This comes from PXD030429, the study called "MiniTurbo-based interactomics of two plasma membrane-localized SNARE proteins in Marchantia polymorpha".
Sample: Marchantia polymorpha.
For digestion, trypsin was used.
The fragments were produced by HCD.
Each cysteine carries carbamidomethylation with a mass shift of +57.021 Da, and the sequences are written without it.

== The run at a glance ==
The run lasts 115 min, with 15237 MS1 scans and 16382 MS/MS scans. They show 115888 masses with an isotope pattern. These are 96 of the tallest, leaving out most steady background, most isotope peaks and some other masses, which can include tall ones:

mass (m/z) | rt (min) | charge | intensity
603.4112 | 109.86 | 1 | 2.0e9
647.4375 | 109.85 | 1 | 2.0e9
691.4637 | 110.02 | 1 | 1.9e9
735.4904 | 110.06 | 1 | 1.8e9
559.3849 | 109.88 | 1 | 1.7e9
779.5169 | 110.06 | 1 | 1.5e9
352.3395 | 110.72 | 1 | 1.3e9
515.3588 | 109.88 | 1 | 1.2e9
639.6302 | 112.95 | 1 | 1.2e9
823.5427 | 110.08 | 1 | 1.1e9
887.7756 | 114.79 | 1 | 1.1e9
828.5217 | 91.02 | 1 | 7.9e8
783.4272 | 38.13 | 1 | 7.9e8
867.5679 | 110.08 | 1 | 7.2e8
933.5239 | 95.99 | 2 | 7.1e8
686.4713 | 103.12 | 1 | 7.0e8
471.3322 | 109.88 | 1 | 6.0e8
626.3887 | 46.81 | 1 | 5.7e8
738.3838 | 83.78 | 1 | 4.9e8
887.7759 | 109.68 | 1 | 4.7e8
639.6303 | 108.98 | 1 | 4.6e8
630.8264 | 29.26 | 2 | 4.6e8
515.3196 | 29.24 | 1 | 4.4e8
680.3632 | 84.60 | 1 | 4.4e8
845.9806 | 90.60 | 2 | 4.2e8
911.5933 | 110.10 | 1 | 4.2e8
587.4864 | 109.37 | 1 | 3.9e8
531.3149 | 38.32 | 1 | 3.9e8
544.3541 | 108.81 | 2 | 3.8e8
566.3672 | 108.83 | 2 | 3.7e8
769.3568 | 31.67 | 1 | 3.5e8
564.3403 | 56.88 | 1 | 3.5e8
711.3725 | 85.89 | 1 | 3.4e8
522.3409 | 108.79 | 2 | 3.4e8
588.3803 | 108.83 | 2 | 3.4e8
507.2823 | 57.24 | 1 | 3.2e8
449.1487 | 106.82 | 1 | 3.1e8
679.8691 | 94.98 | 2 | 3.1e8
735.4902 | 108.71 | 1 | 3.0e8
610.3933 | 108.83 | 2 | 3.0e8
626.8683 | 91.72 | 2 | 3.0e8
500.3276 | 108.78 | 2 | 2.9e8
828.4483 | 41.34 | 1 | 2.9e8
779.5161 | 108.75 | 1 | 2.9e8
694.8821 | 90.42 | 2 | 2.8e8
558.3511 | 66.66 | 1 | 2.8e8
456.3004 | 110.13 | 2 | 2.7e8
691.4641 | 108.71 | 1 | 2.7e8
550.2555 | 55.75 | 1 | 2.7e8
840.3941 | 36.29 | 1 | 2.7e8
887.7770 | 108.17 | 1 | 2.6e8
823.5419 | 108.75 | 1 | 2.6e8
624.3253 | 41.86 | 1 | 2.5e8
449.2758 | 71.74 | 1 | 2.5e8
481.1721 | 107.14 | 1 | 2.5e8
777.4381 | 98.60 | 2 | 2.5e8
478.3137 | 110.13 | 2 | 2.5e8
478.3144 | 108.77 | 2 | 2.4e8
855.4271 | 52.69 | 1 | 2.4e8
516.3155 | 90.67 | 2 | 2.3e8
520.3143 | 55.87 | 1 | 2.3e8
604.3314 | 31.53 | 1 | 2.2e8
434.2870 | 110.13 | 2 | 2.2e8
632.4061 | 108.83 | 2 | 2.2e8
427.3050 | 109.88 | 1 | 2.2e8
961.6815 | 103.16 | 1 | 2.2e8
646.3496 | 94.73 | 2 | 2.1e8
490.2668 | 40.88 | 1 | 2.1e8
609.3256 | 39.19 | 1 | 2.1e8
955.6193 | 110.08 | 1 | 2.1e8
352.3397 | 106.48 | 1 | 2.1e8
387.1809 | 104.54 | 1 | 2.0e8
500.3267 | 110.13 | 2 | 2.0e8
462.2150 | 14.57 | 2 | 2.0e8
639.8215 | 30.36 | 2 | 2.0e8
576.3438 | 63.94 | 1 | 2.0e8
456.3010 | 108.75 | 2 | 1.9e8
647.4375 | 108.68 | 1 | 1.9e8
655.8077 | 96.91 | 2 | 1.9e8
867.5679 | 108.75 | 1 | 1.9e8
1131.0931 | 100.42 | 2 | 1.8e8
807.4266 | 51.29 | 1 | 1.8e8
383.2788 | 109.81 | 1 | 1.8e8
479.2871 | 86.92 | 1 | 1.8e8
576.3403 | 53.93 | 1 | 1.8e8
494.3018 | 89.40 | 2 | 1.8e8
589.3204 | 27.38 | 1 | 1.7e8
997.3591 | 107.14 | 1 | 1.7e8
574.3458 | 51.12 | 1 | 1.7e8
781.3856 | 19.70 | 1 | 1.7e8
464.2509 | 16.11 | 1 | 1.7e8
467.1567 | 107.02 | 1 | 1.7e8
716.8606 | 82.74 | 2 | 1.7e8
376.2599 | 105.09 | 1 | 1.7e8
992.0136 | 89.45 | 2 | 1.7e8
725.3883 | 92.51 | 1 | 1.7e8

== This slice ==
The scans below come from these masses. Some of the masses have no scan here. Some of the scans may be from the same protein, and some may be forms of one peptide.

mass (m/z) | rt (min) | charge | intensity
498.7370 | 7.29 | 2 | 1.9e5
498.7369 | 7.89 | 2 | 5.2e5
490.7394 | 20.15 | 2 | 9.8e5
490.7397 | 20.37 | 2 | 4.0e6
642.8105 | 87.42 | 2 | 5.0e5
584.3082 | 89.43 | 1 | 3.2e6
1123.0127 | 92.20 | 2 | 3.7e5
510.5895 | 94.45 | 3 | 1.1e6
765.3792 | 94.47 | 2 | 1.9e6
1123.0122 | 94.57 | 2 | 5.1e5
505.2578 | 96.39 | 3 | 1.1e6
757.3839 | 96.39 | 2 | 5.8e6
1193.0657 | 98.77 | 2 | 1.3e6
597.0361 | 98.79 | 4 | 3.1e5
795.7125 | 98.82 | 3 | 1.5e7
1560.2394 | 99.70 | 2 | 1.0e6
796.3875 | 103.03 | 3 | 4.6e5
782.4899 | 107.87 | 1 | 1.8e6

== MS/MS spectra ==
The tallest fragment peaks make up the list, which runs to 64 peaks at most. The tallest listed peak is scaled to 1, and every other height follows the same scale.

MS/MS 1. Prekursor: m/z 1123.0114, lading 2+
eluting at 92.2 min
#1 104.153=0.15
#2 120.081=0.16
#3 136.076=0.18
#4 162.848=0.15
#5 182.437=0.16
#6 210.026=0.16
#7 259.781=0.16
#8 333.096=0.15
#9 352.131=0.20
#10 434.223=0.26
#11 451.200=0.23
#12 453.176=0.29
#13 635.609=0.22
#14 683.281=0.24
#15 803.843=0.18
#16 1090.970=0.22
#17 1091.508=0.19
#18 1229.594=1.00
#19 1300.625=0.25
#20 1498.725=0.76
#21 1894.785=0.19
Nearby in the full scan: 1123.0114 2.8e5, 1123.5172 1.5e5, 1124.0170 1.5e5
Sequences that fit:
* MGYTFM[+15.9949]PTAPNVEEGAVEASK [0.90]
Matched peaks:
#1 104.153=0.15 = unknown
#2 120.081=0.16 = imm(F)
#3 136.076=0.18 = imm(Y)
#4 162.848=0.15 = unknown
#5 182.437=0.16 = unknown
#6 210.026=0.16 = unknown
#7 259.781=0.16 = unknown
#8 333.096=0.15 = unknown
#9 352.131=0.20 = b3
#10 434.223=0.26 = y4
#11 451.200=0.23 = unknown
#12 453.176=0.29 = b4
#13 635.609=0.22 = unknown
#14 683.281=0.24 = b6-CH4SO
#15 803.843=0.18 = unknown
#16 1090.970=0.22 = unknown
#17 1091.508=0.19 = unknown
#18 1229.594=1.00 = y12
#19 1300.625=0.25 = y13
#20 1498.725=0.76 = y15
#21 1894.785=0.19 = unknown

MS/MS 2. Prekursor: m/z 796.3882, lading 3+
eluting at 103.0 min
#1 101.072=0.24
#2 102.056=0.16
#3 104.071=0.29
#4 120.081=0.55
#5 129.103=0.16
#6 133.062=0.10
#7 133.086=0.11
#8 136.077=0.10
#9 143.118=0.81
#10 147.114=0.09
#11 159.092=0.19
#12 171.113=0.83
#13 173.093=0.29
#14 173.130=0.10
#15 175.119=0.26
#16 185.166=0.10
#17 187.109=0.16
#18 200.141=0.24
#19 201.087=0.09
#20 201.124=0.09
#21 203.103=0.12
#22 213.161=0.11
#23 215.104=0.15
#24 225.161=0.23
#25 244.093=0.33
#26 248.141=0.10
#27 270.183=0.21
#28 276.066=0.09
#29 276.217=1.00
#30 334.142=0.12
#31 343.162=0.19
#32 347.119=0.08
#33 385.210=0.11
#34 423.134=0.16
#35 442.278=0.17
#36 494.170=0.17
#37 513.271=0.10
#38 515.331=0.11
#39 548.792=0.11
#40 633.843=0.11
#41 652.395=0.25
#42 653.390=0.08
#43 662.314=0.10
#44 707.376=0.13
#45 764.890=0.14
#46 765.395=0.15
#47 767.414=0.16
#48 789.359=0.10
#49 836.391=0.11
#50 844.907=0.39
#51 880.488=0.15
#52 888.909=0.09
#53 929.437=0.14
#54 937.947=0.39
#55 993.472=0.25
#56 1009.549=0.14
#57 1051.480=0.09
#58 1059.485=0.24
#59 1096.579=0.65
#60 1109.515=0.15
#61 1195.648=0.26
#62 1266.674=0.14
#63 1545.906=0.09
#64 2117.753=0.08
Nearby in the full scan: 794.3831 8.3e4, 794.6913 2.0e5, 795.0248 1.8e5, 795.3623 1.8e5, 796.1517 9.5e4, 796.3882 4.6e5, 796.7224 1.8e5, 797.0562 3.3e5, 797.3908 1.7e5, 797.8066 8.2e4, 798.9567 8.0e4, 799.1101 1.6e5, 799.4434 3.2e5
Sequences that fit:
* GLVDQWCDFAVSELDHNLLR [0.99]
Matched peaks:
#1 101.072=0.24 = imm(Q)
#2 102.056=0.16 = imm(E)
#3 104.071=0.29 = unknown
#4 120.081=0.55 = imm(F)
#5 129.103=0.16 = unknown
#6 133.062=0.10 = unknown
#7 133.086=0.11 = unknown
#8 136.077=0.10 = unknown
#9 143.118=0.81 = a2
#10 147.114=0.09 = unknown
#11 159.092=0.19 = imm(W)
#12 171.113=0.83 = b2
#13 173.093=0.29 = unknown
#14 173.130=0.10 = unknown
#15 175.119=0.26 = y1
#16 185.166=0.10 = int. LV-CO
#17 187.109=0.16 = int. VS
#18 200.141=0.24 = unknown
#19 201.087=0.09 = unknown
#20 201.124=0.09 = unknown
#21 203.103=0.12 = unknown
#22 213.161=0.11 = int. LV
#23 215.104=0.15 = int. VD
#24 225.161=0.23 = unknown
#25 244.093=0.33 = int. DQ
#26 248.141=0.10 = unknown
#27 270.183=0.21 = b3
#28 276.066=0.09 = int. CD
#29 276.217=1.00 = unknown
#30 334.142=0.12 = int. DFA
#31 343.162=0.19 = int. VDQ
#32 347.119=0.08 = int. WC
#33 385.210=0.11 = b4
#34 423.134=0.16 = int. CDF
#35 442.278=0.17 = unknown
#36 494.170=0.17 = int. CDFA
#37 513.271=0.10 = b5
#38 515.331=0.11 = y4
#39 548.792=0.11 = y9++
#40 633.843=0.11 = y11++
#41 652.395=0.25 = y5
#42 653.390=0.08 = unknown
#43 662.314=0.10 = unknown
#44 707.376=0.13 = y12++
#45 764.890=0.14 = y13++
#46 765.395=0.15 = y13++ M+1
#47 767.414=0.16 = y6
#48 789.359=0.10 = unknown
#49 836.391=0.11 = y14-NH3++
#50 844.907=0.39 = y14++
#51 880.488=0.15 = y7
#52 888.909=0.09 = unknown
#53 929.437=0.14 = y15-NH3++
#54 937.947=0.39 = y15++
#55 993.472=0.25 = y16-NH3++
#56 1009.549=0.14 = y8
#57 1051.480=0.09 = unknown
#58 1059.485=0.24 = y17++
#59 1096.579=0.65 = y9
#60 1109.515=0.15 = unknown
#61 1195.648=0.26 = y10
#62 1266.674=0.14 = y11
#63 1545.906=0.09 = unknown
#64 2117.753=0.08 = unknown

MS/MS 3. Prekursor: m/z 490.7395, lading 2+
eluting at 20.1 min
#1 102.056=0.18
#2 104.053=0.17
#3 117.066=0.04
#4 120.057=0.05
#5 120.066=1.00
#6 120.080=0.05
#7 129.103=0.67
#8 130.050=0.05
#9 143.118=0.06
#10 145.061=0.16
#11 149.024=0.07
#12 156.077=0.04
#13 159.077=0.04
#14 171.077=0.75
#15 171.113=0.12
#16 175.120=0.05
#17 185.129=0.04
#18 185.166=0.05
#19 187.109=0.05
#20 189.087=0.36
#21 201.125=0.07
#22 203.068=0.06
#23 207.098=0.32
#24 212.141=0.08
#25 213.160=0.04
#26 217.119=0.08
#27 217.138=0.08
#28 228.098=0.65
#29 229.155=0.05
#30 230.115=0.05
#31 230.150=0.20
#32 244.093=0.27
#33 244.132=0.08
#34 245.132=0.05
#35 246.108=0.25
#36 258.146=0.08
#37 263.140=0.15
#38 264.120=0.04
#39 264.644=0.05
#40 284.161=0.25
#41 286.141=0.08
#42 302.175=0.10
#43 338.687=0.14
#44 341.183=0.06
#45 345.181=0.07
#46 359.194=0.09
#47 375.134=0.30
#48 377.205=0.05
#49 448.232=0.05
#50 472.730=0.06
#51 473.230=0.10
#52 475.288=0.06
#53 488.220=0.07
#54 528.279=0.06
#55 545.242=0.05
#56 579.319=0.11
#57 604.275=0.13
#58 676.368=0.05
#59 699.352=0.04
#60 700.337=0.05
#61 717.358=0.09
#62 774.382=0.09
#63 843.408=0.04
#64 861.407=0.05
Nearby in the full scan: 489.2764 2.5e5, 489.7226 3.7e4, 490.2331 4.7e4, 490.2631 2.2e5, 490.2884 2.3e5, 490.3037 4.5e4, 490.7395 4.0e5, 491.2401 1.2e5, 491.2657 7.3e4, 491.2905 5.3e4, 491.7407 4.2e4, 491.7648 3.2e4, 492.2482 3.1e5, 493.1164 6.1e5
Sequences that fit:
* TKDQMLGST [0.99]
Matched peaks:
#1 102.056=0.18 = y1-H2O
#2 104.053=0.17 = imm(M)
#3 117.066=0.04 = unknown
#4 120.057=0.05 = unknown
#5 120.066=1.00 = y1
#6 120.080=0.05 = unknown
#7 129.103=0.67 = unknown
#8 130.050=0.05 = unknown
#9 143.118=0.06 = unknown
#10 145.061=0.16 = unknown
#11 149.024=0.07 = unknown
#12 156.077=0.04 = unknown
#13 159.077=0.04 = unknown
#14 171.077=0.75 = unknown
#15 171.113=0.12 = unknown
#16 175.120=0.05 = unknown
#17 185.129=0.04 = unknown
#18 185.166=0.05 = unknown
#19 187.109=0.05 = unknown
#20 189.087=0.36 = y2-H2O
#21 201.125=0.07 = unknown
#22 203.068=0.06 = unknown
#23 207.098=0.32 = y2
#24 212.141=0.08 = b2-H2O
#25 213.160=0.04 = unknown
#26 217.119=0.08 = unknown
#27 217.138=0.08 = unknown
#28 228.098=0.65 = unknown
#29 229.155=0.05 = unknown
#30 230.115=0.05 = unknown
#31 230.150=0.20 = b2
#32 244.093=0.27 = unknown
#33 244.132=0.08 = unknown
#34 245.132=0.05 = unknown
#35 246.108=0.25 = y3-H2O
#36 258.146=0.08 = int. LGS
#37 263.140=0.15 = unknown
#38 264.120=0.04 = y3
#39 264.644=0.05 = unknown
#40 284.161=0.25 = unknown
#41 286.141=0.08 = unknown
#42 302.175=0.10 = unknown
#43 338.687=0.14 = unknown
#44 341.183=0.06 = unknown
#45 345.181=0.07 = b3
#46 359.194=0.09 = y4-H2O
#47 375.134=0.30 = int. DQM
#48 377.205=0.05 = y4
#49 448.232=0.05 = unknown
#50 472.730=0.06 = unknown
#51 473.230=0.10 = b4
#52 475.288=0.06 = unknown
#53 488.220=0.07 = int. DQML
#54 528.279=0.06 = unknown
#55 545.242=0.05 = unknown
#56 579.319=0.11 = unknown
#57 604.275=0.13 = b5
#58 676.368=0.05 = unknown
#59 699.352=0.04 = b6-H2O
#60 700.337=0.05 = b6-NH3
#61 717.358=0.09 = b6
#62 774.382=0.09 = b7
#63 843.408=0.04 = b8-H2O
#64 861.407=0.05 = b8

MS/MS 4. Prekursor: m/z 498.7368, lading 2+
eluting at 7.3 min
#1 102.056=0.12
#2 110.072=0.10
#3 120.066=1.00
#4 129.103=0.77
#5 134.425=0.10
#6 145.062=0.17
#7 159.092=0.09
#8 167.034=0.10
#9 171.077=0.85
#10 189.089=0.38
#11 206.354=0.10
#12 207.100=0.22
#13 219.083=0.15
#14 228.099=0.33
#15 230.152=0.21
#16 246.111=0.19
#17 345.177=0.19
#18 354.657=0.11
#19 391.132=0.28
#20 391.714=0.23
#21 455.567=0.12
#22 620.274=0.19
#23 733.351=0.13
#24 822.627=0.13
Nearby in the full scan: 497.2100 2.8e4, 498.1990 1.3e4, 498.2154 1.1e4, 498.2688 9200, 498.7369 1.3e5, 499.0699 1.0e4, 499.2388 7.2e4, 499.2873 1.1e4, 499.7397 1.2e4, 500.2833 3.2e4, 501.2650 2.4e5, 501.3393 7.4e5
Compared with scan 3, the neutral mass is about 15.99 Da heavier. Recurring here: that scan's b2, b3, y1 and y2. Shifted by that mass: scan 3's b5 to 620.274, b6 to 733.351.
Sequences that fit:
* TKDQM[+15.9949]LGST [0.99]
Matched peaks:
#1 102.056=0.12 = y1-H2O
#2 110.072=0.10 = unknown
#3 120.066=1.00 = y1
#4 129.103=0.77 = unknown
#5 134.425=0.10 = unknown
#6 145.062=0.17 = int. GS
#7 159.092=0.09 = unknown
#8 167.034=0.10 = unknown
#9 171.077=0.85 = unknown
#10 189.089=0.38 = y2-H2O
#11 206.354=0.10 = unknown
#12 207.100=0.22 = y2
#13 219.083=0.15 = unknown
#14 228.099=0.33 = unknown
#15 230.152=0.21 = b2
#16 246.111=0.19 = y3-H2O
#17 345.177=0.19 = b3
#18 354.657=0.11 = unknown
#19 391.132=0.28 = int. DQM[+15.9949]
#20 391.714=0.23 = unknown
#21 455.567=0.12 = unknown
#22 620.274=0.19 = b5
#23 733.351=0.13 = b6
#24 822.627=0.13 = unknown

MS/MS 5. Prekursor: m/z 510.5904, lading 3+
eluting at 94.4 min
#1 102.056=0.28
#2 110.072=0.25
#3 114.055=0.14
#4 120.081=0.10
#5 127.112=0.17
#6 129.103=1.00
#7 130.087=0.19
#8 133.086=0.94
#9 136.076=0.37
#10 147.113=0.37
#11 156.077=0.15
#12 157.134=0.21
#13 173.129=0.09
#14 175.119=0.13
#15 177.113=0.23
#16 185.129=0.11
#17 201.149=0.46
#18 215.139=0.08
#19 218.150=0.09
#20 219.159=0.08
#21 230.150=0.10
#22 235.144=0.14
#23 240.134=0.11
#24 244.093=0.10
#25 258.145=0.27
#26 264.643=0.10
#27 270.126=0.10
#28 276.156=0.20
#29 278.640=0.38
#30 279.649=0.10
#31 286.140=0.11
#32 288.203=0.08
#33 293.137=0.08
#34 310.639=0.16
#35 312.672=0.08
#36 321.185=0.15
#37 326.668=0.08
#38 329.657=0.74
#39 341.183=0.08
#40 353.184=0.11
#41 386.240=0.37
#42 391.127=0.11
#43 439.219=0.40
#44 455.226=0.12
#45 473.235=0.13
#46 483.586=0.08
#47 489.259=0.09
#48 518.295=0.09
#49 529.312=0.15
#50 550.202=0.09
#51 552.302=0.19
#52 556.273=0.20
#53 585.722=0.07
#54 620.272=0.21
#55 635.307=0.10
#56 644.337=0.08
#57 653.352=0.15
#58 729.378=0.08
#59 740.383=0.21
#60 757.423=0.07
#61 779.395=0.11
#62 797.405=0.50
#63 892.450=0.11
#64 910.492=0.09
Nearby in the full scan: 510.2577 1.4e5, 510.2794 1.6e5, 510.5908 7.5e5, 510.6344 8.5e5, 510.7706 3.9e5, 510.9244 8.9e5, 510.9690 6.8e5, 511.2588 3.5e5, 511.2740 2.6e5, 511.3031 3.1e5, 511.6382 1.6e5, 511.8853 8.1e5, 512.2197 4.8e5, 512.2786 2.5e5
Against scan 4, this peptide measures about 533.29 Da heavier. Shared peaks include that scan's b2 and b5. Shifted by that mass: that scan's y1 to 653.352 (y5 here), y2 to 740.383 (y6 here).
Sequences that fit:
* TKDQM[+15.9949]LGSTLYEK [0.99]
Matched peaks:
#1 102.056=0.28 = imm(E)
#2 110.072=0.25 = unknown
#3 114.055=0.14 = unknown
#4 120.081=0.10 = unknown
#5 127.112=0.17 = unknown
#6 129.103=1.00 = y1-H2O
#7 130.087=0.19 = y1-NH3
#8 133.086=0.94 = unknown
#9 136.076=0.37 = imm(Y)
#10 147.113=0.37 = y1
#11 156.077=0.15 = unknown
#12 157.134=0.21 = unknown
#13 173.129=0.09 = unknown
#14 175.119=0.13 = unknown
#15 177.113=0.23 = unknown
#16 185.129=0.11 = unknown
#17 201.149=0.46 = unknown
#18 215.139=0.08 = unknown
#19 218.150=0.09 = unknown
#20 219.159=0.08 = unknown
#21 230.150=0.10 = b2
#22 235.144=0.14 = unknown
#23 240.134=0.11 = unknown
#24 244.093=0.10 = unknown
#25 258.145=0.27 = y2-H2O
#26 264.643=0.10 = unknown
#27 270.126=0.10 = unknown
#28 276.156=0.20 = y2
#29 278.640=0.38 = unknown
#30 279.649=0.10 = unknown
#31 286.140=0.11 = unknown
#32 288.203=0.08 = unknown
#33 293.137=0.08 = unknown
#34 310.639=0.16 = b5++
#35 312.672=0.08 = unknown
#36 321.185=0.15 = unknown
#37 326.668=0.08 = unknown
#38 329.657=0.74 = unknown
#39 341.183=0.08 = unknown
#40 353.184=0.11 = unknown
#41 386.240=0.37 = unknown
#42 391.127=0.11 = int. DQM[+15.9949]
#43 439.219=0.40 = y3
#44 455.226=0.12 = b4-H2O
#45 473.235=0.13 = b4
#46 483.586=0.08 = unknown
#47 489.259=0.09 = parent-CH4SO+++
#48 518.295=0.09 = unknown
#49 529.312=0.15 = unknown
#50 550.202=0.09 = unknown
#51 552.302=0.19 = y4
#52 556.273=0.20 = b5-CH4SO
#53 585.722=0.07 = unknown
#54 620.272=0.21 = b5
#55 635.307=0.10 = unknown
#56 644.337=0.08 = unknown
#57 653.352=0.15 = y5
#58 729.378=0.08 = unknown
#59 740.383=0.21 = y6
#60 757.423=0.07 = unknown
#61 779.395=0.11 = y7-H2O
#62 797.405=0.50 = y7
#63 892.450=0.11 = unknown
#64 910.492=0.09 = y8

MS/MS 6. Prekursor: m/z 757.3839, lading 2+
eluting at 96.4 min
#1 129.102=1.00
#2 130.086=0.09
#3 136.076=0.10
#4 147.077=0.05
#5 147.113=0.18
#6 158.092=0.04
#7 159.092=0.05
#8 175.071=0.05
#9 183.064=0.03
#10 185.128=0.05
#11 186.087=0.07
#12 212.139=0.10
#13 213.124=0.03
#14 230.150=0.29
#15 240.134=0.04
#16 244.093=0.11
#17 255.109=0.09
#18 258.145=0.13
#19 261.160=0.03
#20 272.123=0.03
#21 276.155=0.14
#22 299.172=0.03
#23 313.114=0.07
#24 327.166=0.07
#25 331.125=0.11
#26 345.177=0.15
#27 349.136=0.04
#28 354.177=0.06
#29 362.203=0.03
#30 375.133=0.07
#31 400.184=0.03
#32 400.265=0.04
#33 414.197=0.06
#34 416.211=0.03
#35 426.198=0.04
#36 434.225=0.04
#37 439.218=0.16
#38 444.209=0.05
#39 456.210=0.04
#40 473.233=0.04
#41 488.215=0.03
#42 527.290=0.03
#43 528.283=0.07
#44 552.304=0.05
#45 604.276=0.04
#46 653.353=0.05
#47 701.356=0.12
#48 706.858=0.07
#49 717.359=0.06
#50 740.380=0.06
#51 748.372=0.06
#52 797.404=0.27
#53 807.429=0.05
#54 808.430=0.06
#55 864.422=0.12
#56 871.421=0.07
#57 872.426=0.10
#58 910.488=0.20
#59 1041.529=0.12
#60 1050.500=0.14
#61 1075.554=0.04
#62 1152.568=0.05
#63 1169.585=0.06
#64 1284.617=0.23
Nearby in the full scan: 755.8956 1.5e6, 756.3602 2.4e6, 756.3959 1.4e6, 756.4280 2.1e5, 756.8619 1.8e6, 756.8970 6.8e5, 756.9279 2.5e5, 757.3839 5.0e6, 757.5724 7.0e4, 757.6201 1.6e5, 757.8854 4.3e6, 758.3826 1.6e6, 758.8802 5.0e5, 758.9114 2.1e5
Relative to scan 5, the neutral mass is about 16.00 Da lighter. The peaks in common include that scan's y1, y2, y3, y4, y5, y6, y7 and y8. Moved by the same mass: that scan's b5 to 604.276.
Sequences that fit:
* TKDQMLGSTLYEK [0.99]
Matched peaks:
#1 129.102=1.00 = y1-H2O
#2 130.086=0.09 = y1-NH3
#3 136.076=0.10 = imm(Y)
#4 147.077=0.05 = unknown
#5 147.113=0.18 = y1
#6 158.092=0.04 = unknown
#7 159.092=0.05 = unknown
#8 175.071=0.05 = unknown
#9 183.064=0.03 = unknown
#10 185.128=0.05 = unknown
#11 186.087=0.07 = unknown
#12 212.139=0.10 = b2-H2O
#13 213.124=0.03 = b2-NH3
#14 230.150=0.29 = b2
#15 240.134=0.04 = unknown
#16 244.093=0.11 = int. DQ
#17 255.109=0.09 = unknown
#18 258.145=0.13 = y2-H2O
#19 261.160=0.03 = unknown
#20 272.123=0.03 = unknown
#21 276.155=0.14 = y2
#22 299.172=0.03 = unknown
#23 313.114=0.07 = unknown
#24 327.166=0.07 = b3-H2O
#25 331.125=0.11 = unknown
#26 345.177=0.15 = b3
#27 349.136=0.04 = unknown
#28 354.177=0.06 = unknown
#29 362.203=0.03 = unknown
#30 375.133=0.07 = int. DQM
#31 400.184=0.03 = unknown
#32 400.265=0.04 = unknown
#33 414.197=0.06 = unknown
#34 416.211=0.03 = unknown
#35 426.198=0.04 = unknown
#36 434.225=0.04 = unknown
#37 439.218=0.16 = y3
#38 444.209=0.05 = unknown
#39 456.210=0.04 = b4-NH3
#40 473.233=0.04 = b4
#41 488.215=0.03 = int. DQML
#42 527.290=0.03 = unknown
#43 528.283=0.07 = unknown
#44 552.304=0.05 = y4
#45 604.276=0.04 = b5
#46 653.353=0.05 = y5
#47 701.356=0.12 = unknown
#48 706.858=0.07 = y12++
#49 717.359=0.06 = b6
#50 740.380=0.06 = y6
#51 748.372=0.06 = parent-H2O++
#52 797.404=0.27 = y7
#53 807.429=0.05 = unknown
#54 808.430=0.06 = unknown
#55 864.422=0.12 = unknown
#56 871.421=0.07 = unknown
#57 872.426=0.10 = unknown
#58 910.488=0.20 = y8
#59 1041.529=0.12 = y9
#60 1050.500=0.14 = unknown
#61 1075.554=0.04 = b10
#62 1152.568=0.05 = y10-NH3
#63 1169.585=0.06 = y10
#64 1284.617=0.23 = y11
Probably co-isolated: SSSSIWYGEDRPK, 2+, precursor 756.36. Ions: 175.071 is b2; 349.136 is b4; 400.265 is y3; 701.356 is y6; 864.422 is y7; 1050.500 is y8

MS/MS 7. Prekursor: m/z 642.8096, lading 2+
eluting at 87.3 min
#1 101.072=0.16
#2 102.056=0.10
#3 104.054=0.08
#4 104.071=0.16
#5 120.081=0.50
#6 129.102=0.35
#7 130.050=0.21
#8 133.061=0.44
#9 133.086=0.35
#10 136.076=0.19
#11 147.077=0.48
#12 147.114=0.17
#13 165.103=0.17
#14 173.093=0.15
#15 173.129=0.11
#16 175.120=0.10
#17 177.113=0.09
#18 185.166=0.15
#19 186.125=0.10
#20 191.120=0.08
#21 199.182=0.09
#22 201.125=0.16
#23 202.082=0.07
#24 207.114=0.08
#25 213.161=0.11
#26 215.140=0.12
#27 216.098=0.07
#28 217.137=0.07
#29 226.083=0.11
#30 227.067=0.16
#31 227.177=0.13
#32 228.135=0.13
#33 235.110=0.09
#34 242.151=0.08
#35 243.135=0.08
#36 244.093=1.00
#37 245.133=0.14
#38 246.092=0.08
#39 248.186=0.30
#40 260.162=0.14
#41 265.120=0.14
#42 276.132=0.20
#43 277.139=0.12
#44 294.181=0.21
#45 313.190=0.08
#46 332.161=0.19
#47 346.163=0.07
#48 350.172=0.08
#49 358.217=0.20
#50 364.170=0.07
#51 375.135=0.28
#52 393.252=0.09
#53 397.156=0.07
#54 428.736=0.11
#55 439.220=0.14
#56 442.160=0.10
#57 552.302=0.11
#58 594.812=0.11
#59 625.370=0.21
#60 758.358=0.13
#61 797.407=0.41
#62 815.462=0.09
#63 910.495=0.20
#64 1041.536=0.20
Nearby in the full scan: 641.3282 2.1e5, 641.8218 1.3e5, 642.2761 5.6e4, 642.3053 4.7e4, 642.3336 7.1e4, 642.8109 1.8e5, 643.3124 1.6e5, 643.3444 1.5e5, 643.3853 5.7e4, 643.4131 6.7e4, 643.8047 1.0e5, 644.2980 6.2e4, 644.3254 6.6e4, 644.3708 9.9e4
Compared with scan 6, this peptide measures about 229.15 Da lighter. Shared peaks include scan 6's y1, y3, y4, y7, y8 and y9. Shifted by that mass: that scan's b5 to 375.135 (b3 here).
Sequences that fit:
* DQMLGSTLYEK [0.99]
Matched peaks:
#1 101.072=0.16 = imm(Q)
#2 102.056=0.10 = imm(E)
#3 104.054=0.08 = imm(M)
#4 104.071=0.16 = unknown
#5 120.081=0.50 = unknown
#6 129.102=0.35 = y1-H2O
#7 130.050=0.21 = unknown
#8 133.061=0.44 = unknown
#9 133.086=0.35 = unknown
#10 136.076=0.19 = imm(Y)
#11 147.077=0.48 = unknown
#12 147.114=0.17 = y1
#13 165.103=0.17 = unknown
#14 173.093=0.15 = unknown
#15 173.129=0.11 = unknown
#16 175.120=0.10 = unknown
#17 177.113=0.09 = unknown
#18 185.166=0.15 = unknown
#19 186.125=0.10 = unknown
#20 191.120=0.08 = unknown
#21 199.182=0.09 = unknown
#22 201.125=0.16 = unknown
#23 202.082=0.07 = unknown
#24 207.114=0.08 = unknown
#25 213.161=0.11 = unknown
#26 215.140=0.12 = unknown
#27 216.098=0.07 = a2
#28 217.137=0.07 = unknown
#29 226.083=0.11 = b2-H2O
#30 227.067=0.16 = b2-NH3
#31 227.177=0.13 = unknown
#32 228.135=0.13 = unknown
#33 235.110=0.09 = unknown
#34 242.151=0.08 = unknown
#35 243.135=0.08 = unknown
#36 244.093=1.00 = b2
#37 245.133=0.14 = unknown
#38 246.092=0.08 = unknown
#39 248.186=0.30 = unknown
#40 260.162=0.14 = unknown
#41 265.120=0.14 = unknown
#42 276.132=0.20 = unknown
#43 277.139=0.12 = unknown
#44 294.181=0.21 = unknown
#45 313.190=0.08 = unknown
#46 332.161=0.19 = unknown
#47 346.163=0.07 = unknown
#48 350.172=0.08 = unknown
#49 358.217=0.20 = unknown
#50 364.170=0.07 = unknown
#51 375.135=0.28 = b3
#52 393.252=0.09 = unknown
#53 397.156=0.07 = unknown
#54 428.736=0.11 = unknown
#55 439.220=0.14 = y3
#56 442.160=0.10 = unknown
#57 552.302=0.11 = y4
#58 594.812=0.11 = unknown
#59 625.370=0.21 = unknown
#60 758.358=0.13 = unknown
#61 797.407=0.41 = y7
#62 815.462=0.09 = unknown
#63 910.495=0.20 = y8
#64 1041.536=0.20 = y9

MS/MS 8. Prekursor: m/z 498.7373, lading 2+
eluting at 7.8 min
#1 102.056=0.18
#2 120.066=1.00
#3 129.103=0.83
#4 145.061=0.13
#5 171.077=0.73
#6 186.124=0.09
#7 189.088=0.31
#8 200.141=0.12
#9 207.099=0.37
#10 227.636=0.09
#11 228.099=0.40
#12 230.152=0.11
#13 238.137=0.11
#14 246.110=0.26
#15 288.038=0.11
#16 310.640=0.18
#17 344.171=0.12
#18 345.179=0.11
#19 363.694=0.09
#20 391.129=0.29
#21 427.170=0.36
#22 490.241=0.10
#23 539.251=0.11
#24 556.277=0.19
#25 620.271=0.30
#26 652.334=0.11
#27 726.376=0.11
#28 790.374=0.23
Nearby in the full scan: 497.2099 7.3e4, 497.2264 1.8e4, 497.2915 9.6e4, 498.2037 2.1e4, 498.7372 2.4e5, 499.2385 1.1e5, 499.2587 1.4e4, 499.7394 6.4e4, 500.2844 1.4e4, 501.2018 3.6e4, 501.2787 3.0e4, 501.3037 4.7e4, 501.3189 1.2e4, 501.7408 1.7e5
The same precursor as scan 4. Shared peaks include that scan's b2, b3, b5, y1 and y2.
Sequences that fit:
* TKDQM[+15.9949]LGST [0.99]
Matched peaks:
#1 102.056=0.18 = y1-H2O
#2 120.066=1.00 = y1
#3 129.103=0.83 = unknown
#4 145.061=0.13 = int. GS
#5 171.077=0.73 = unknown
#6 186.124=0.09 = unknown
#7 189.088=0.31 = y2-H2O
#8 200.141=0.12 = unknown
#9 207.099=0.37 = y2
#10 227.636=0.09 = unknown
#11 228.099=0.40 = unknown
#12 230.152=0.11 = b2
#13 238.137=0.11 = unknown
#14 246.110=0.26 = y3-H2O
#15 288.038=0.11 = unknown
#16 310.640=0.18 = b5++
#17 344.171=0.12 = unknown
#18 345.179=0.11 = b3
#19 363.694=0.09 = unknown
#20 391.129=0.29 = int. DQM[+15.9949]
#21 427.170=0.36 = unknown
#22 490.241=0.10 = unknown
#23 539.251=0.11 = unknown
#24 556.277=0.19 = b5-CH4SO
#25 620.271=0.30 = b5
#26 652.334=0.11 = unknown
#27 726.376=0.11 = unknown
#28 790.374=0.23 = b7

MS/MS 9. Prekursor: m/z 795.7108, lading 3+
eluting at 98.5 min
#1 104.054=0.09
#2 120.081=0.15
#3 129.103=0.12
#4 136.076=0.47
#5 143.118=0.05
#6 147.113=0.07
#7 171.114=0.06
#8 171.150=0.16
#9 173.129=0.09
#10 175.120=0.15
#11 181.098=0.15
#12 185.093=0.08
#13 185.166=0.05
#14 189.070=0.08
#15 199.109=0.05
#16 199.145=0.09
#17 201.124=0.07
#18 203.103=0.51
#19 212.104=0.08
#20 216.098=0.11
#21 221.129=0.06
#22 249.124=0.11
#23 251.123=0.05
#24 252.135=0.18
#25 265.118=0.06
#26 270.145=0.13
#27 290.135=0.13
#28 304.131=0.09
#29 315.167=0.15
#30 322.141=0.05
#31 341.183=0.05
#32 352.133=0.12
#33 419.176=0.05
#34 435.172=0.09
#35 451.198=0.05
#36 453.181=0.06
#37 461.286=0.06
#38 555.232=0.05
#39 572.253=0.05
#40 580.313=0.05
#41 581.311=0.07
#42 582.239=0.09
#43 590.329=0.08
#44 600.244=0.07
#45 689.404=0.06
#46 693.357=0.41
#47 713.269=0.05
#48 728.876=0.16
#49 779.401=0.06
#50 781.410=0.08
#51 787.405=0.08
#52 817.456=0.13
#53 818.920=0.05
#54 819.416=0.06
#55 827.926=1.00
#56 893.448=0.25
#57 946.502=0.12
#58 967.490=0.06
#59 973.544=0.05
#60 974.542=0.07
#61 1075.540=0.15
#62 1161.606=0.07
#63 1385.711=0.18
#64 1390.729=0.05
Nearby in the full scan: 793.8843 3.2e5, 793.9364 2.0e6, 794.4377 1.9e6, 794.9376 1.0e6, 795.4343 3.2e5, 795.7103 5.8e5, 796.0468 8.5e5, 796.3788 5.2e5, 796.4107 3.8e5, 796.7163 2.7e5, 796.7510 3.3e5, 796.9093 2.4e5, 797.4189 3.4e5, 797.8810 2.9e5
Sequences that fit:
* MGYTFMPTAPNVEEGAVEASKR [0.99]
Matched peaks:
#1 104.054=0.09 = imm(M)
#2 120.081=0.15 = imm(F)
#3 129.103=0.12 = unknown
#4 136.076=0.47 = imm(Y)
#5 143.118=0.05 = int. AV-CO
#6 147.113=0.07 = unknown
#7 171.114=0.06 = int. AV
#8 171.150=0.16 = unknown
#9 173.129=0.09 = unknown
#10 175.120=0.15 = y1
#11 181.098=0.15 = int. PT-H2O
#12 185.093=0.08 = unknown
#13 185.166=0.05 = unknown
#14 189.070=0.08 = b2
#15 199.109=0.05 = int. PT
#16 199.145=0.09 = unknown
#17 201.124=0.07 = unknown
#18 203.103=0.51 = unknown
#19 212.104=0.08 = int. PN
#20 216.098=0.11 = unknown
#21 221.129=0.06 = int. TF-CO
#22 249.124=0.11 = int. TF
#23 251.123=0.05 = unknown
#24 252.135=0.18 = int. PTA-H2O
#25 265.118=0.06 = int. YT
#26 270.145=0.13 = int. PTA
#27 290.135=0.13 = unknown
#28 304.131=0.09 = int. GYT-H2O
#29 315.167=0.15 = unknown
#30 322.141=0.05 = int. GYT
#31 341.183=0.05 = unknown
#32 352.133=0.12 = b3
#33 419.176=0.05 = unknown
#34 435.172=0.09 = b4-H2O
#35 451.198=0.05 = unknown
#36 453.181=0.06 = b4
#37 461.286=0.06 = y4
#38 555.232=0.05 = unknown
#39 572.253=0.05 = a5
#40 580.313=0.05 = int. PTAPNV
#41 581.311=0.07 = unknown
#42 582.239=0.09 = b5-H2O
#43 590.329=0.08 = y5
#44 600.244=0.07 = b5
#45 689.404=0.06 = y6
#46 693.357=0.41 = y13++
#47 713.269=0.05 = unknown
#48 728.876=0.16 = y14++
#49 779.401=0.06 = y15++
#50 781.410=0.08 = unknown
#51 787.405=0.08 = unknown
#52 817.456=0.13 = y8
#53 818.920=0.05 = y16-H2O++
#54 819.416=0.06 = y16-NH3++
#55 827.926=1.00 = y16++
#56 893.448=0.25 = y17++
#57 946.502=0.12 = y9
#58 967.490=0.06 = unknown
#59 973.544=0.05 = unknown
#60 974.542=0.07 = unknown
#61 1075.540=0.15 = y10
#62 1161.606=0.07 = unknown
#63 1385.711=0.18 = y13
#64 1390.729=0.05 = unknown

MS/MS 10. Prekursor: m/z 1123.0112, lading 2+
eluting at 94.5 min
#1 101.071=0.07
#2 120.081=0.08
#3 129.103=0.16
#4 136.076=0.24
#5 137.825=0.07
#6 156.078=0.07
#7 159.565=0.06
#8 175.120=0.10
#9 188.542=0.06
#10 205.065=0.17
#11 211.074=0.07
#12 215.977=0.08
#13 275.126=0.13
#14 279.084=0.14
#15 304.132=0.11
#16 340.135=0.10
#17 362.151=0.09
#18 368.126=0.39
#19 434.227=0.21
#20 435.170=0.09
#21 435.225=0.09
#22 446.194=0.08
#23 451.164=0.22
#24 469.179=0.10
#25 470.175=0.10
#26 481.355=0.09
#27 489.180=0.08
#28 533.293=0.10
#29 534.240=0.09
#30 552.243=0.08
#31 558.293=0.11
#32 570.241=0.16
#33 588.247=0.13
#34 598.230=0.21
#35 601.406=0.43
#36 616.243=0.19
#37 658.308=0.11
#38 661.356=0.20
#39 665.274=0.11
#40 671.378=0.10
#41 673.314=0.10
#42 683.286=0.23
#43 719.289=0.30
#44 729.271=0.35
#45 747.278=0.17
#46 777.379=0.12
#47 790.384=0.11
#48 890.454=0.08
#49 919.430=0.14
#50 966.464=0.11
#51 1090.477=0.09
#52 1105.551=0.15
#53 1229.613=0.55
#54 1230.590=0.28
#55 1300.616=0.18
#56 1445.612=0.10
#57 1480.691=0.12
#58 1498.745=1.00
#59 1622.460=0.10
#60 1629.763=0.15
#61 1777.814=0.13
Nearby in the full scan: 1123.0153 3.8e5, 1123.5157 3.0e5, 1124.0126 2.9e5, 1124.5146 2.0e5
The same precursor as scan 1, but 2 min later. A modification may sit on another residue here, which would move the fragments between the two sites. The peaks in common include scan 1's y4, y12, y13 and y15.
Sequences that fit:
* M[+15.9949]GYTFMPTAPNVEEGAVEASK [0.99]
Matched peaks:
#1 101.071=0.07 = unknown
#2 120.081=0.08 = imm(F)
#3 129.103=0.16 = y1-H2O
#4 136.076=0.24 = imm(Y)
#5 137.825=0.07 = unknown
#6 156.078=0.07 = unknown
#7 159.565=0.06 = unknown
#8 175.120=0.10 = unknown
#9 188.542=0.06 = unknown
#10 205.065=0.17 = b2
#11 211.074=0.07 = unknown
#12 215.977=0.08 = unknown
#13 275.126=0.13 = unknown
#14 279.084=0.14 = unknown
#15 304.132=0.11 = unknown
#16 340.135=0.10 = a3
#17 362.151=0.09 = unknown
#18 368.126=0.39 = b3
#19 434.227=0.21 = y4
#20 435.170=0.09 = unknown
#21 435.225=0.09 = unknown
#22 446.194=0.08 = unknown
#23 451.164=0.22 = b4-H2O
#24 469.179=0.10 = b4
#25 470.175=0.10 = unknown
#26 481.355=0.09 = unknown
#27 489.180=0.08 = unknown
#28 533.293=0.10 = y5
#29 534.240=0.09 = unknown
#30 552.243=0.08 = b5-CH4SO
#31 558.293=0.11 = unknown
#32 570.241=0.16 = unknown
#33 588.247=0.13 = a5
#34 598.230=0.21 = b5-H2O
#35 601.406=0.43 = unknown
#36 616.243=0.19 = b5
#37 658.308=0.11 = unknown
#38 661.356=0.20 = y7
#39 665.274=0.11 = unknown
#40 671.378=0.10 = unknown
#41 673.314=0.10 = unknown
#42 683.286=0.23 = b6-CH4SO
#43 719.289=0.30 = a6
#44 729.271=0.35 = b6-H2O
#45 747.278=0.17 = b6
#46 777.379=0.12 = unknown
#47 790.384=0.11 = y8
#48 890.454=0.08 = unknown
#49 919.430=0.14 = y9
#50 966.464=0.11 = unknown
#51 1090.477=0.09 = unknown
#52 1105.551=0.15 = unknown
#53 1229.613=0.55 = y12
#54 1230.590=0.28 = unknown
#55 1300.616=0.18 = y13
#56 1445.612=0.10 = unknown
#57 1480.691=0.12 = unknown
#58 1498.745=1.00 = y15
#59 1622.460=0.10 = unknown
#60 1629.763=0.15 = y16
#61 1777.814=0.13 = unknown

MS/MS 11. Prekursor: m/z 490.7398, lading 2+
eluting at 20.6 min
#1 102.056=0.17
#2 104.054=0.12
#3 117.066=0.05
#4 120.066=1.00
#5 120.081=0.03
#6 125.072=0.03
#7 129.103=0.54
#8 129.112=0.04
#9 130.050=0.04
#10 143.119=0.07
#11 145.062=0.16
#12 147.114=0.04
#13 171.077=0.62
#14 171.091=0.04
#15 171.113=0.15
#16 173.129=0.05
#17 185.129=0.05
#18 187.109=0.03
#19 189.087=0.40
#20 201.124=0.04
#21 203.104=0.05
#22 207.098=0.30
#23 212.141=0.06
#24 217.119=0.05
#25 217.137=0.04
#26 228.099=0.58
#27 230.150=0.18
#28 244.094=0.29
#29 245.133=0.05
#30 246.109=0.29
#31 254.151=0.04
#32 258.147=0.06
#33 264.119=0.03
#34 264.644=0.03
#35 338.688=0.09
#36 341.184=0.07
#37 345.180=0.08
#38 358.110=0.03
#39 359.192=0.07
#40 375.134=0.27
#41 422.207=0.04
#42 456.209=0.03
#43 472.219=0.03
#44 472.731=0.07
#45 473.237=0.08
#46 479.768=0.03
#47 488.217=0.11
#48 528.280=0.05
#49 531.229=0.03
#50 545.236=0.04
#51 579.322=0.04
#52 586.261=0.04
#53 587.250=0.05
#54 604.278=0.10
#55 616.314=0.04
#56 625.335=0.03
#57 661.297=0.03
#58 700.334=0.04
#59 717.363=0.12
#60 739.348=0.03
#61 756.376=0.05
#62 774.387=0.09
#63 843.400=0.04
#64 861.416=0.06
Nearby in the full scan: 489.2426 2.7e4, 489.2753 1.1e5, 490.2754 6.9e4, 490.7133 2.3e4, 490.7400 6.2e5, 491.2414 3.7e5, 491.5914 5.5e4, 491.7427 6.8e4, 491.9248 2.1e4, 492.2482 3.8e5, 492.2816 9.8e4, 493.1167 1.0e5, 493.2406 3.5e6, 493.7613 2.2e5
The same precursor as scan 3. Recurring here: that scan's b4, b5, b6, b7, b8, y1, y2 and y3.
Sequences that fit:
* TKDQMLGST [0.99]
Matched peaks:
#1 102.056=0.17 = y1-H2O
#2 104.054=0.12 = imm(M)
#3 117.066=0.05 = int. GS-CO
#4 120.066=1.00 = y1
#5 120.081=0.03 = unknown
#6 125.072=0.03 = unknown
#7 129.103=0.54 = unknown
#8 129.112=0.04 = unknown
#9 130.050=0.04 = unknown
#10 143.119=0.07 = int. LG-CO
#11 145.062=0.16 = int. GS
#12 147.114=0.04 = unknown
#13 171.077=0.62 = unknown
#14 171.091=0.04 = unknown
#15 171.113=0.15 = int. LG
#16 173.129=0.05 = unknown
#17 185.129=0.05 = unknown
#18 187.109=0.03 = unknown
#19 189.087=0.40 = y2-H2O
#20 201.124=0.04 = unknown
#21 203.104=0.05 = unknown
#22 207.098=0.30 = y2
#23 212.141=0.06 = b2-H2O
#24 217.119=0.05 = unknown
#25 217.137=0.04 = int. ML-CO
#26 228.099=0.58 = unknown
#27 230.150=0.18 = b2
#28 244.094=0.29 = int. DQ
#29 245.133=0.05 = int. ML
#30 246.109=0.29 = y3-H2O
#31 254.151=0.04 = unknown
#32 258.147=0.06 = int. LGS
#33 264.119=0.03 = y3
#34 264.644=0.03 = unknown
#35 338.688=0.09 = unknown
#36 341.184=0.07 = unknown
#37 345.180=0.08 = b3
#38 358.110=0.03 = unknown
#39 359.192=0.07 = y4-H2O
#40 375.134=0.27 = int. DQM
#41 422.207=0.04 = b8-H2O++
#42 456.209=0.03 = b4-NH3
#43 472.219=0.03 = unknown
#44 472.731=0.07 = unknown
#45 473.237=0.08 = b4
#46 479.768=0.03 = unknown
#47 488.217=0.11 = int. DQML
#48 528.280=0.05 = unknown
#49 531.229=0.03 = unknown
#50 545.236=0.04 = unknown
#51 579.322=0.04 = unknown
#52 586.261=0.04 = b5-H2O
#53 587.250=0.05 = b5-NH3
#54 604.278=0.10 = b5
#55 616.314=0.04 = unknown
#56 625.335=0.03 = unknown
#57 661.297=0.03 = unknown
#58 700.334=0.04 = b6-NH3
#59 717.363=0.12 = b6
#60 739.348=0.03 = unknown
#61 756.376=0.05 = b7-H2O
#62 774.387=0.09 = b7
#63 843.400=0.04 = b8-H2O
#64 861.416=0.06 = b8

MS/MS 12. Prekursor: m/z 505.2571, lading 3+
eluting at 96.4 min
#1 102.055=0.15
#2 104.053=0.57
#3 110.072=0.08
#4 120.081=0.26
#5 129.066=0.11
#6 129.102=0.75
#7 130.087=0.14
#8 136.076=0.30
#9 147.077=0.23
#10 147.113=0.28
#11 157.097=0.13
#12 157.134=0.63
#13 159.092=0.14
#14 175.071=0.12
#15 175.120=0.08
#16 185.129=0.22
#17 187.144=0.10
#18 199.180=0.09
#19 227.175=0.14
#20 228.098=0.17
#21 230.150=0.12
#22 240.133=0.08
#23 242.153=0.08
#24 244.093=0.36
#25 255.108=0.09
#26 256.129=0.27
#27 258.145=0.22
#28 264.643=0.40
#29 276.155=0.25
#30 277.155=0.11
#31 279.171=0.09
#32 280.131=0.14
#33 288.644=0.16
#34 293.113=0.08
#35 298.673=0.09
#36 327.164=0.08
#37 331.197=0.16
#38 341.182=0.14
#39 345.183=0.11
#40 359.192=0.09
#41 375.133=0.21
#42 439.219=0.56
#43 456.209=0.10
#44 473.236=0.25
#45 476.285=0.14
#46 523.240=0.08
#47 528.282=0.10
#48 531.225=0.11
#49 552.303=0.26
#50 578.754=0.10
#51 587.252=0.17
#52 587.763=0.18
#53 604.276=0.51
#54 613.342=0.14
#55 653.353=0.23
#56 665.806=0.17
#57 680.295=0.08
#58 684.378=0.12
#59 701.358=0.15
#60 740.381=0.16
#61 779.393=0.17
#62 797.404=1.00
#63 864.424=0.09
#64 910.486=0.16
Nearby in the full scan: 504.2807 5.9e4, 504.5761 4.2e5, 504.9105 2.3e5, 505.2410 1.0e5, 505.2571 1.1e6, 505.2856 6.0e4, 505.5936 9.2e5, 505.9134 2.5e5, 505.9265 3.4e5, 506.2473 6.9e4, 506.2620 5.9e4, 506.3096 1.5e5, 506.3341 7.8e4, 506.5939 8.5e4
The same neutral mass as scan 6, in a different charge state and at about the same time. Recurring here: that scan's y1, y2, y3, y4, y5, y6, y7 and y8.
Sequences that fit:
* TKDQMLGSTLYEK [0.99]
Matched peaks:
#1 102.055=0.15 = imm(E)
#2 104.053=0.57 = imm(M)
#3 110.072=0.08 = unknown
#4 120.081=0.26 = unknown
#5 129.066=0.11 = unknown
#6 129.102=0.75 = y1-H2O
#7 130.087=0.14 = y1-NH3
#8 136.076=0.30 = imm(Y)
#9 147.077=0.23 = unknown
#10 147.113=0.28 = y1
#11 157.097=0.13 = unknown
#12 157.134=0.63 = unknown
#13 159.092=0.14 = unknown
#14 175.071=0.12 = unknown
#15 175.120=0.08 = unknown
#16 185.129=0.22 = unknown
#17 187.144=0.10 = unknown
#18 199.180=0.09 = unknown
#19 227.175=0.14 = unknown
#20 228.098=0.17 = unknown
#21 230.150=0.12 = b2
#22 240.133=0.08 = unknown
#23 242.153=0.08 = unknown
#24 244.093=0.36 = int. DQ
#25 255.108=0.09 = unknown
#26 256.129=0.27 = unknown
#27 258.145=0.22 = y2-H2O
#28 264.643=0.40 = unknown
#29 276.155=0.25 = y2
#30 277.155=0.11 = int. LY
#31 279.171=0.09 = unknown
#32 280.131=0.14 = unknown
#33 288.644=0.16 = unknown
#34 293.113=0.08 = int. YE
#35 298.673=0.09 = unknown
#36 327.164=0.08 = b3-H2O
#37 331.197=0.16 = unknown
#38 341.182=0.14 = unknown
#39 345.183=0.11 = unknown
#40 359.192=0.09 = int. LGST
#41 375.133=0.21 = int. DQM
#42 439.219=0.56 = y3
#43 456.209=0.10 = b4-NH3
#44 473.236=0.25 = b4
#45 476.285=0.14 = unknown
#46 523.240=0.08 = unknown
#47 528.282=0.10 = unknown
#48 531.225=0.11 = unknown
#49 552.303=0.26 = y4
#50 578.754=0.10 = unknown
#51 587.252=0.17 = b5-NH3
#52 587.763=0.18 = unknown
#53 604.276=0.51 = b5
#54 613.342=0.14 = unknown
#55 653.353=0.23 = y5
#56 665.806=0.17 = unknown
#57 680.295=0.08 = unknown
#58 684.378=0.12 = unknown
#59 701.358=0.15 = unknown
#60 740.381=0.16 = y6
#61 779.393=0.17 = y7-H2O
#62 797.404=1.00 = y7
#63 864.424=0.09 = unknown
#64 910.486=0.16 = y8

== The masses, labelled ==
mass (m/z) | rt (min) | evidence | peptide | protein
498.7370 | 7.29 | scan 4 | TKDQM[+15.9949]LGST | Uncharacterized protein (A0AAF6BVZ3)
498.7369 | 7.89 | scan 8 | TKDQM[+15.9949]LGST | Uncharacterized protein (A0AAF6BVZ3)
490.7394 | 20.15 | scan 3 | TKDQMLGST | Uncharacterized protein (A0AAF6BVZ3)
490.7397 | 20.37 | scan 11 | TKDQMLGST | Uncharacterized protein (A0AAF6BVZ3)
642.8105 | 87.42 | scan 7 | DQMLGSTLYEK | Uncharacterized protein (A0AAF6BVZ3)
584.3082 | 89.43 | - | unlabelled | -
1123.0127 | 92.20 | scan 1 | MGYTFM[+15.9949]PTAPNVEEGAVEASK | Uncharacterized protein (A0AAF6BVZ3)
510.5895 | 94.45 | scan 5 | TKDQM[+15.9949]LGSTLYEK | Uncharacterized protein (A0AAF6BVZ3)
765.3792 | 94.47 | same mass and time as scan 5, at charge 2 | TKDQM[+15.9949]LGSTLYEK | Uncharacterized protein (A0AAF6BVZ3)
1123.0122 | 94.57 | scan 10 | M[+15.9949]GYTFMPTAPNVEEGAVEASK | Uncharacterized protein (A0AAF6BVZ3)
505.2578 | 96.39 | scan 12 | TKDQMLGSTLYEK | Uncharacterized protein (A0AAF6BVZ3)
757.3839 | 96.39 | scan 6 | TKDQMLGSTLYEK | Uncharacterized protein (A0AAF6BVZ3)
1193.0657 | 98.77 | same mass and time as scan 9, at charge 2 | MGYTFMPTAPNVEEGAVEASKR | Uncharacterized protein (A0AAF6BVZ3)
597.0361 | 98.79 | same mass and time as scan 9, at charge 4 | MGYTFMPTAPNVEEGAVEASKR | Uncharacterized protein (A0AAF6BVZ3)
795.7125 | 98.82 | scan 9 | MGYTFMPTAPNVEEGAVEASKR | Uncharacterized protein (A0AAF6BVZ3)
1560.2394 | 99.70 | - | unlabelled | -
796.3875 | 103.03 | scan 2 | GLVDQWCDFAVSELDHNLLR | Uncharacterized protein (A0AAF6BVZ3)
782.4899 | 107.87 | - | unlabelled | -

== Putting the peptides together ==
- Scans 1, 2, 3, 4, 5, 6, 7, 8, 9, 10, 11 and 12: 6 peptides of Uncharacterized protein (Mp_7g04100, A0AAF6BVZ3). These scans cover residues 76-108 and 114-135 of its 423 residues.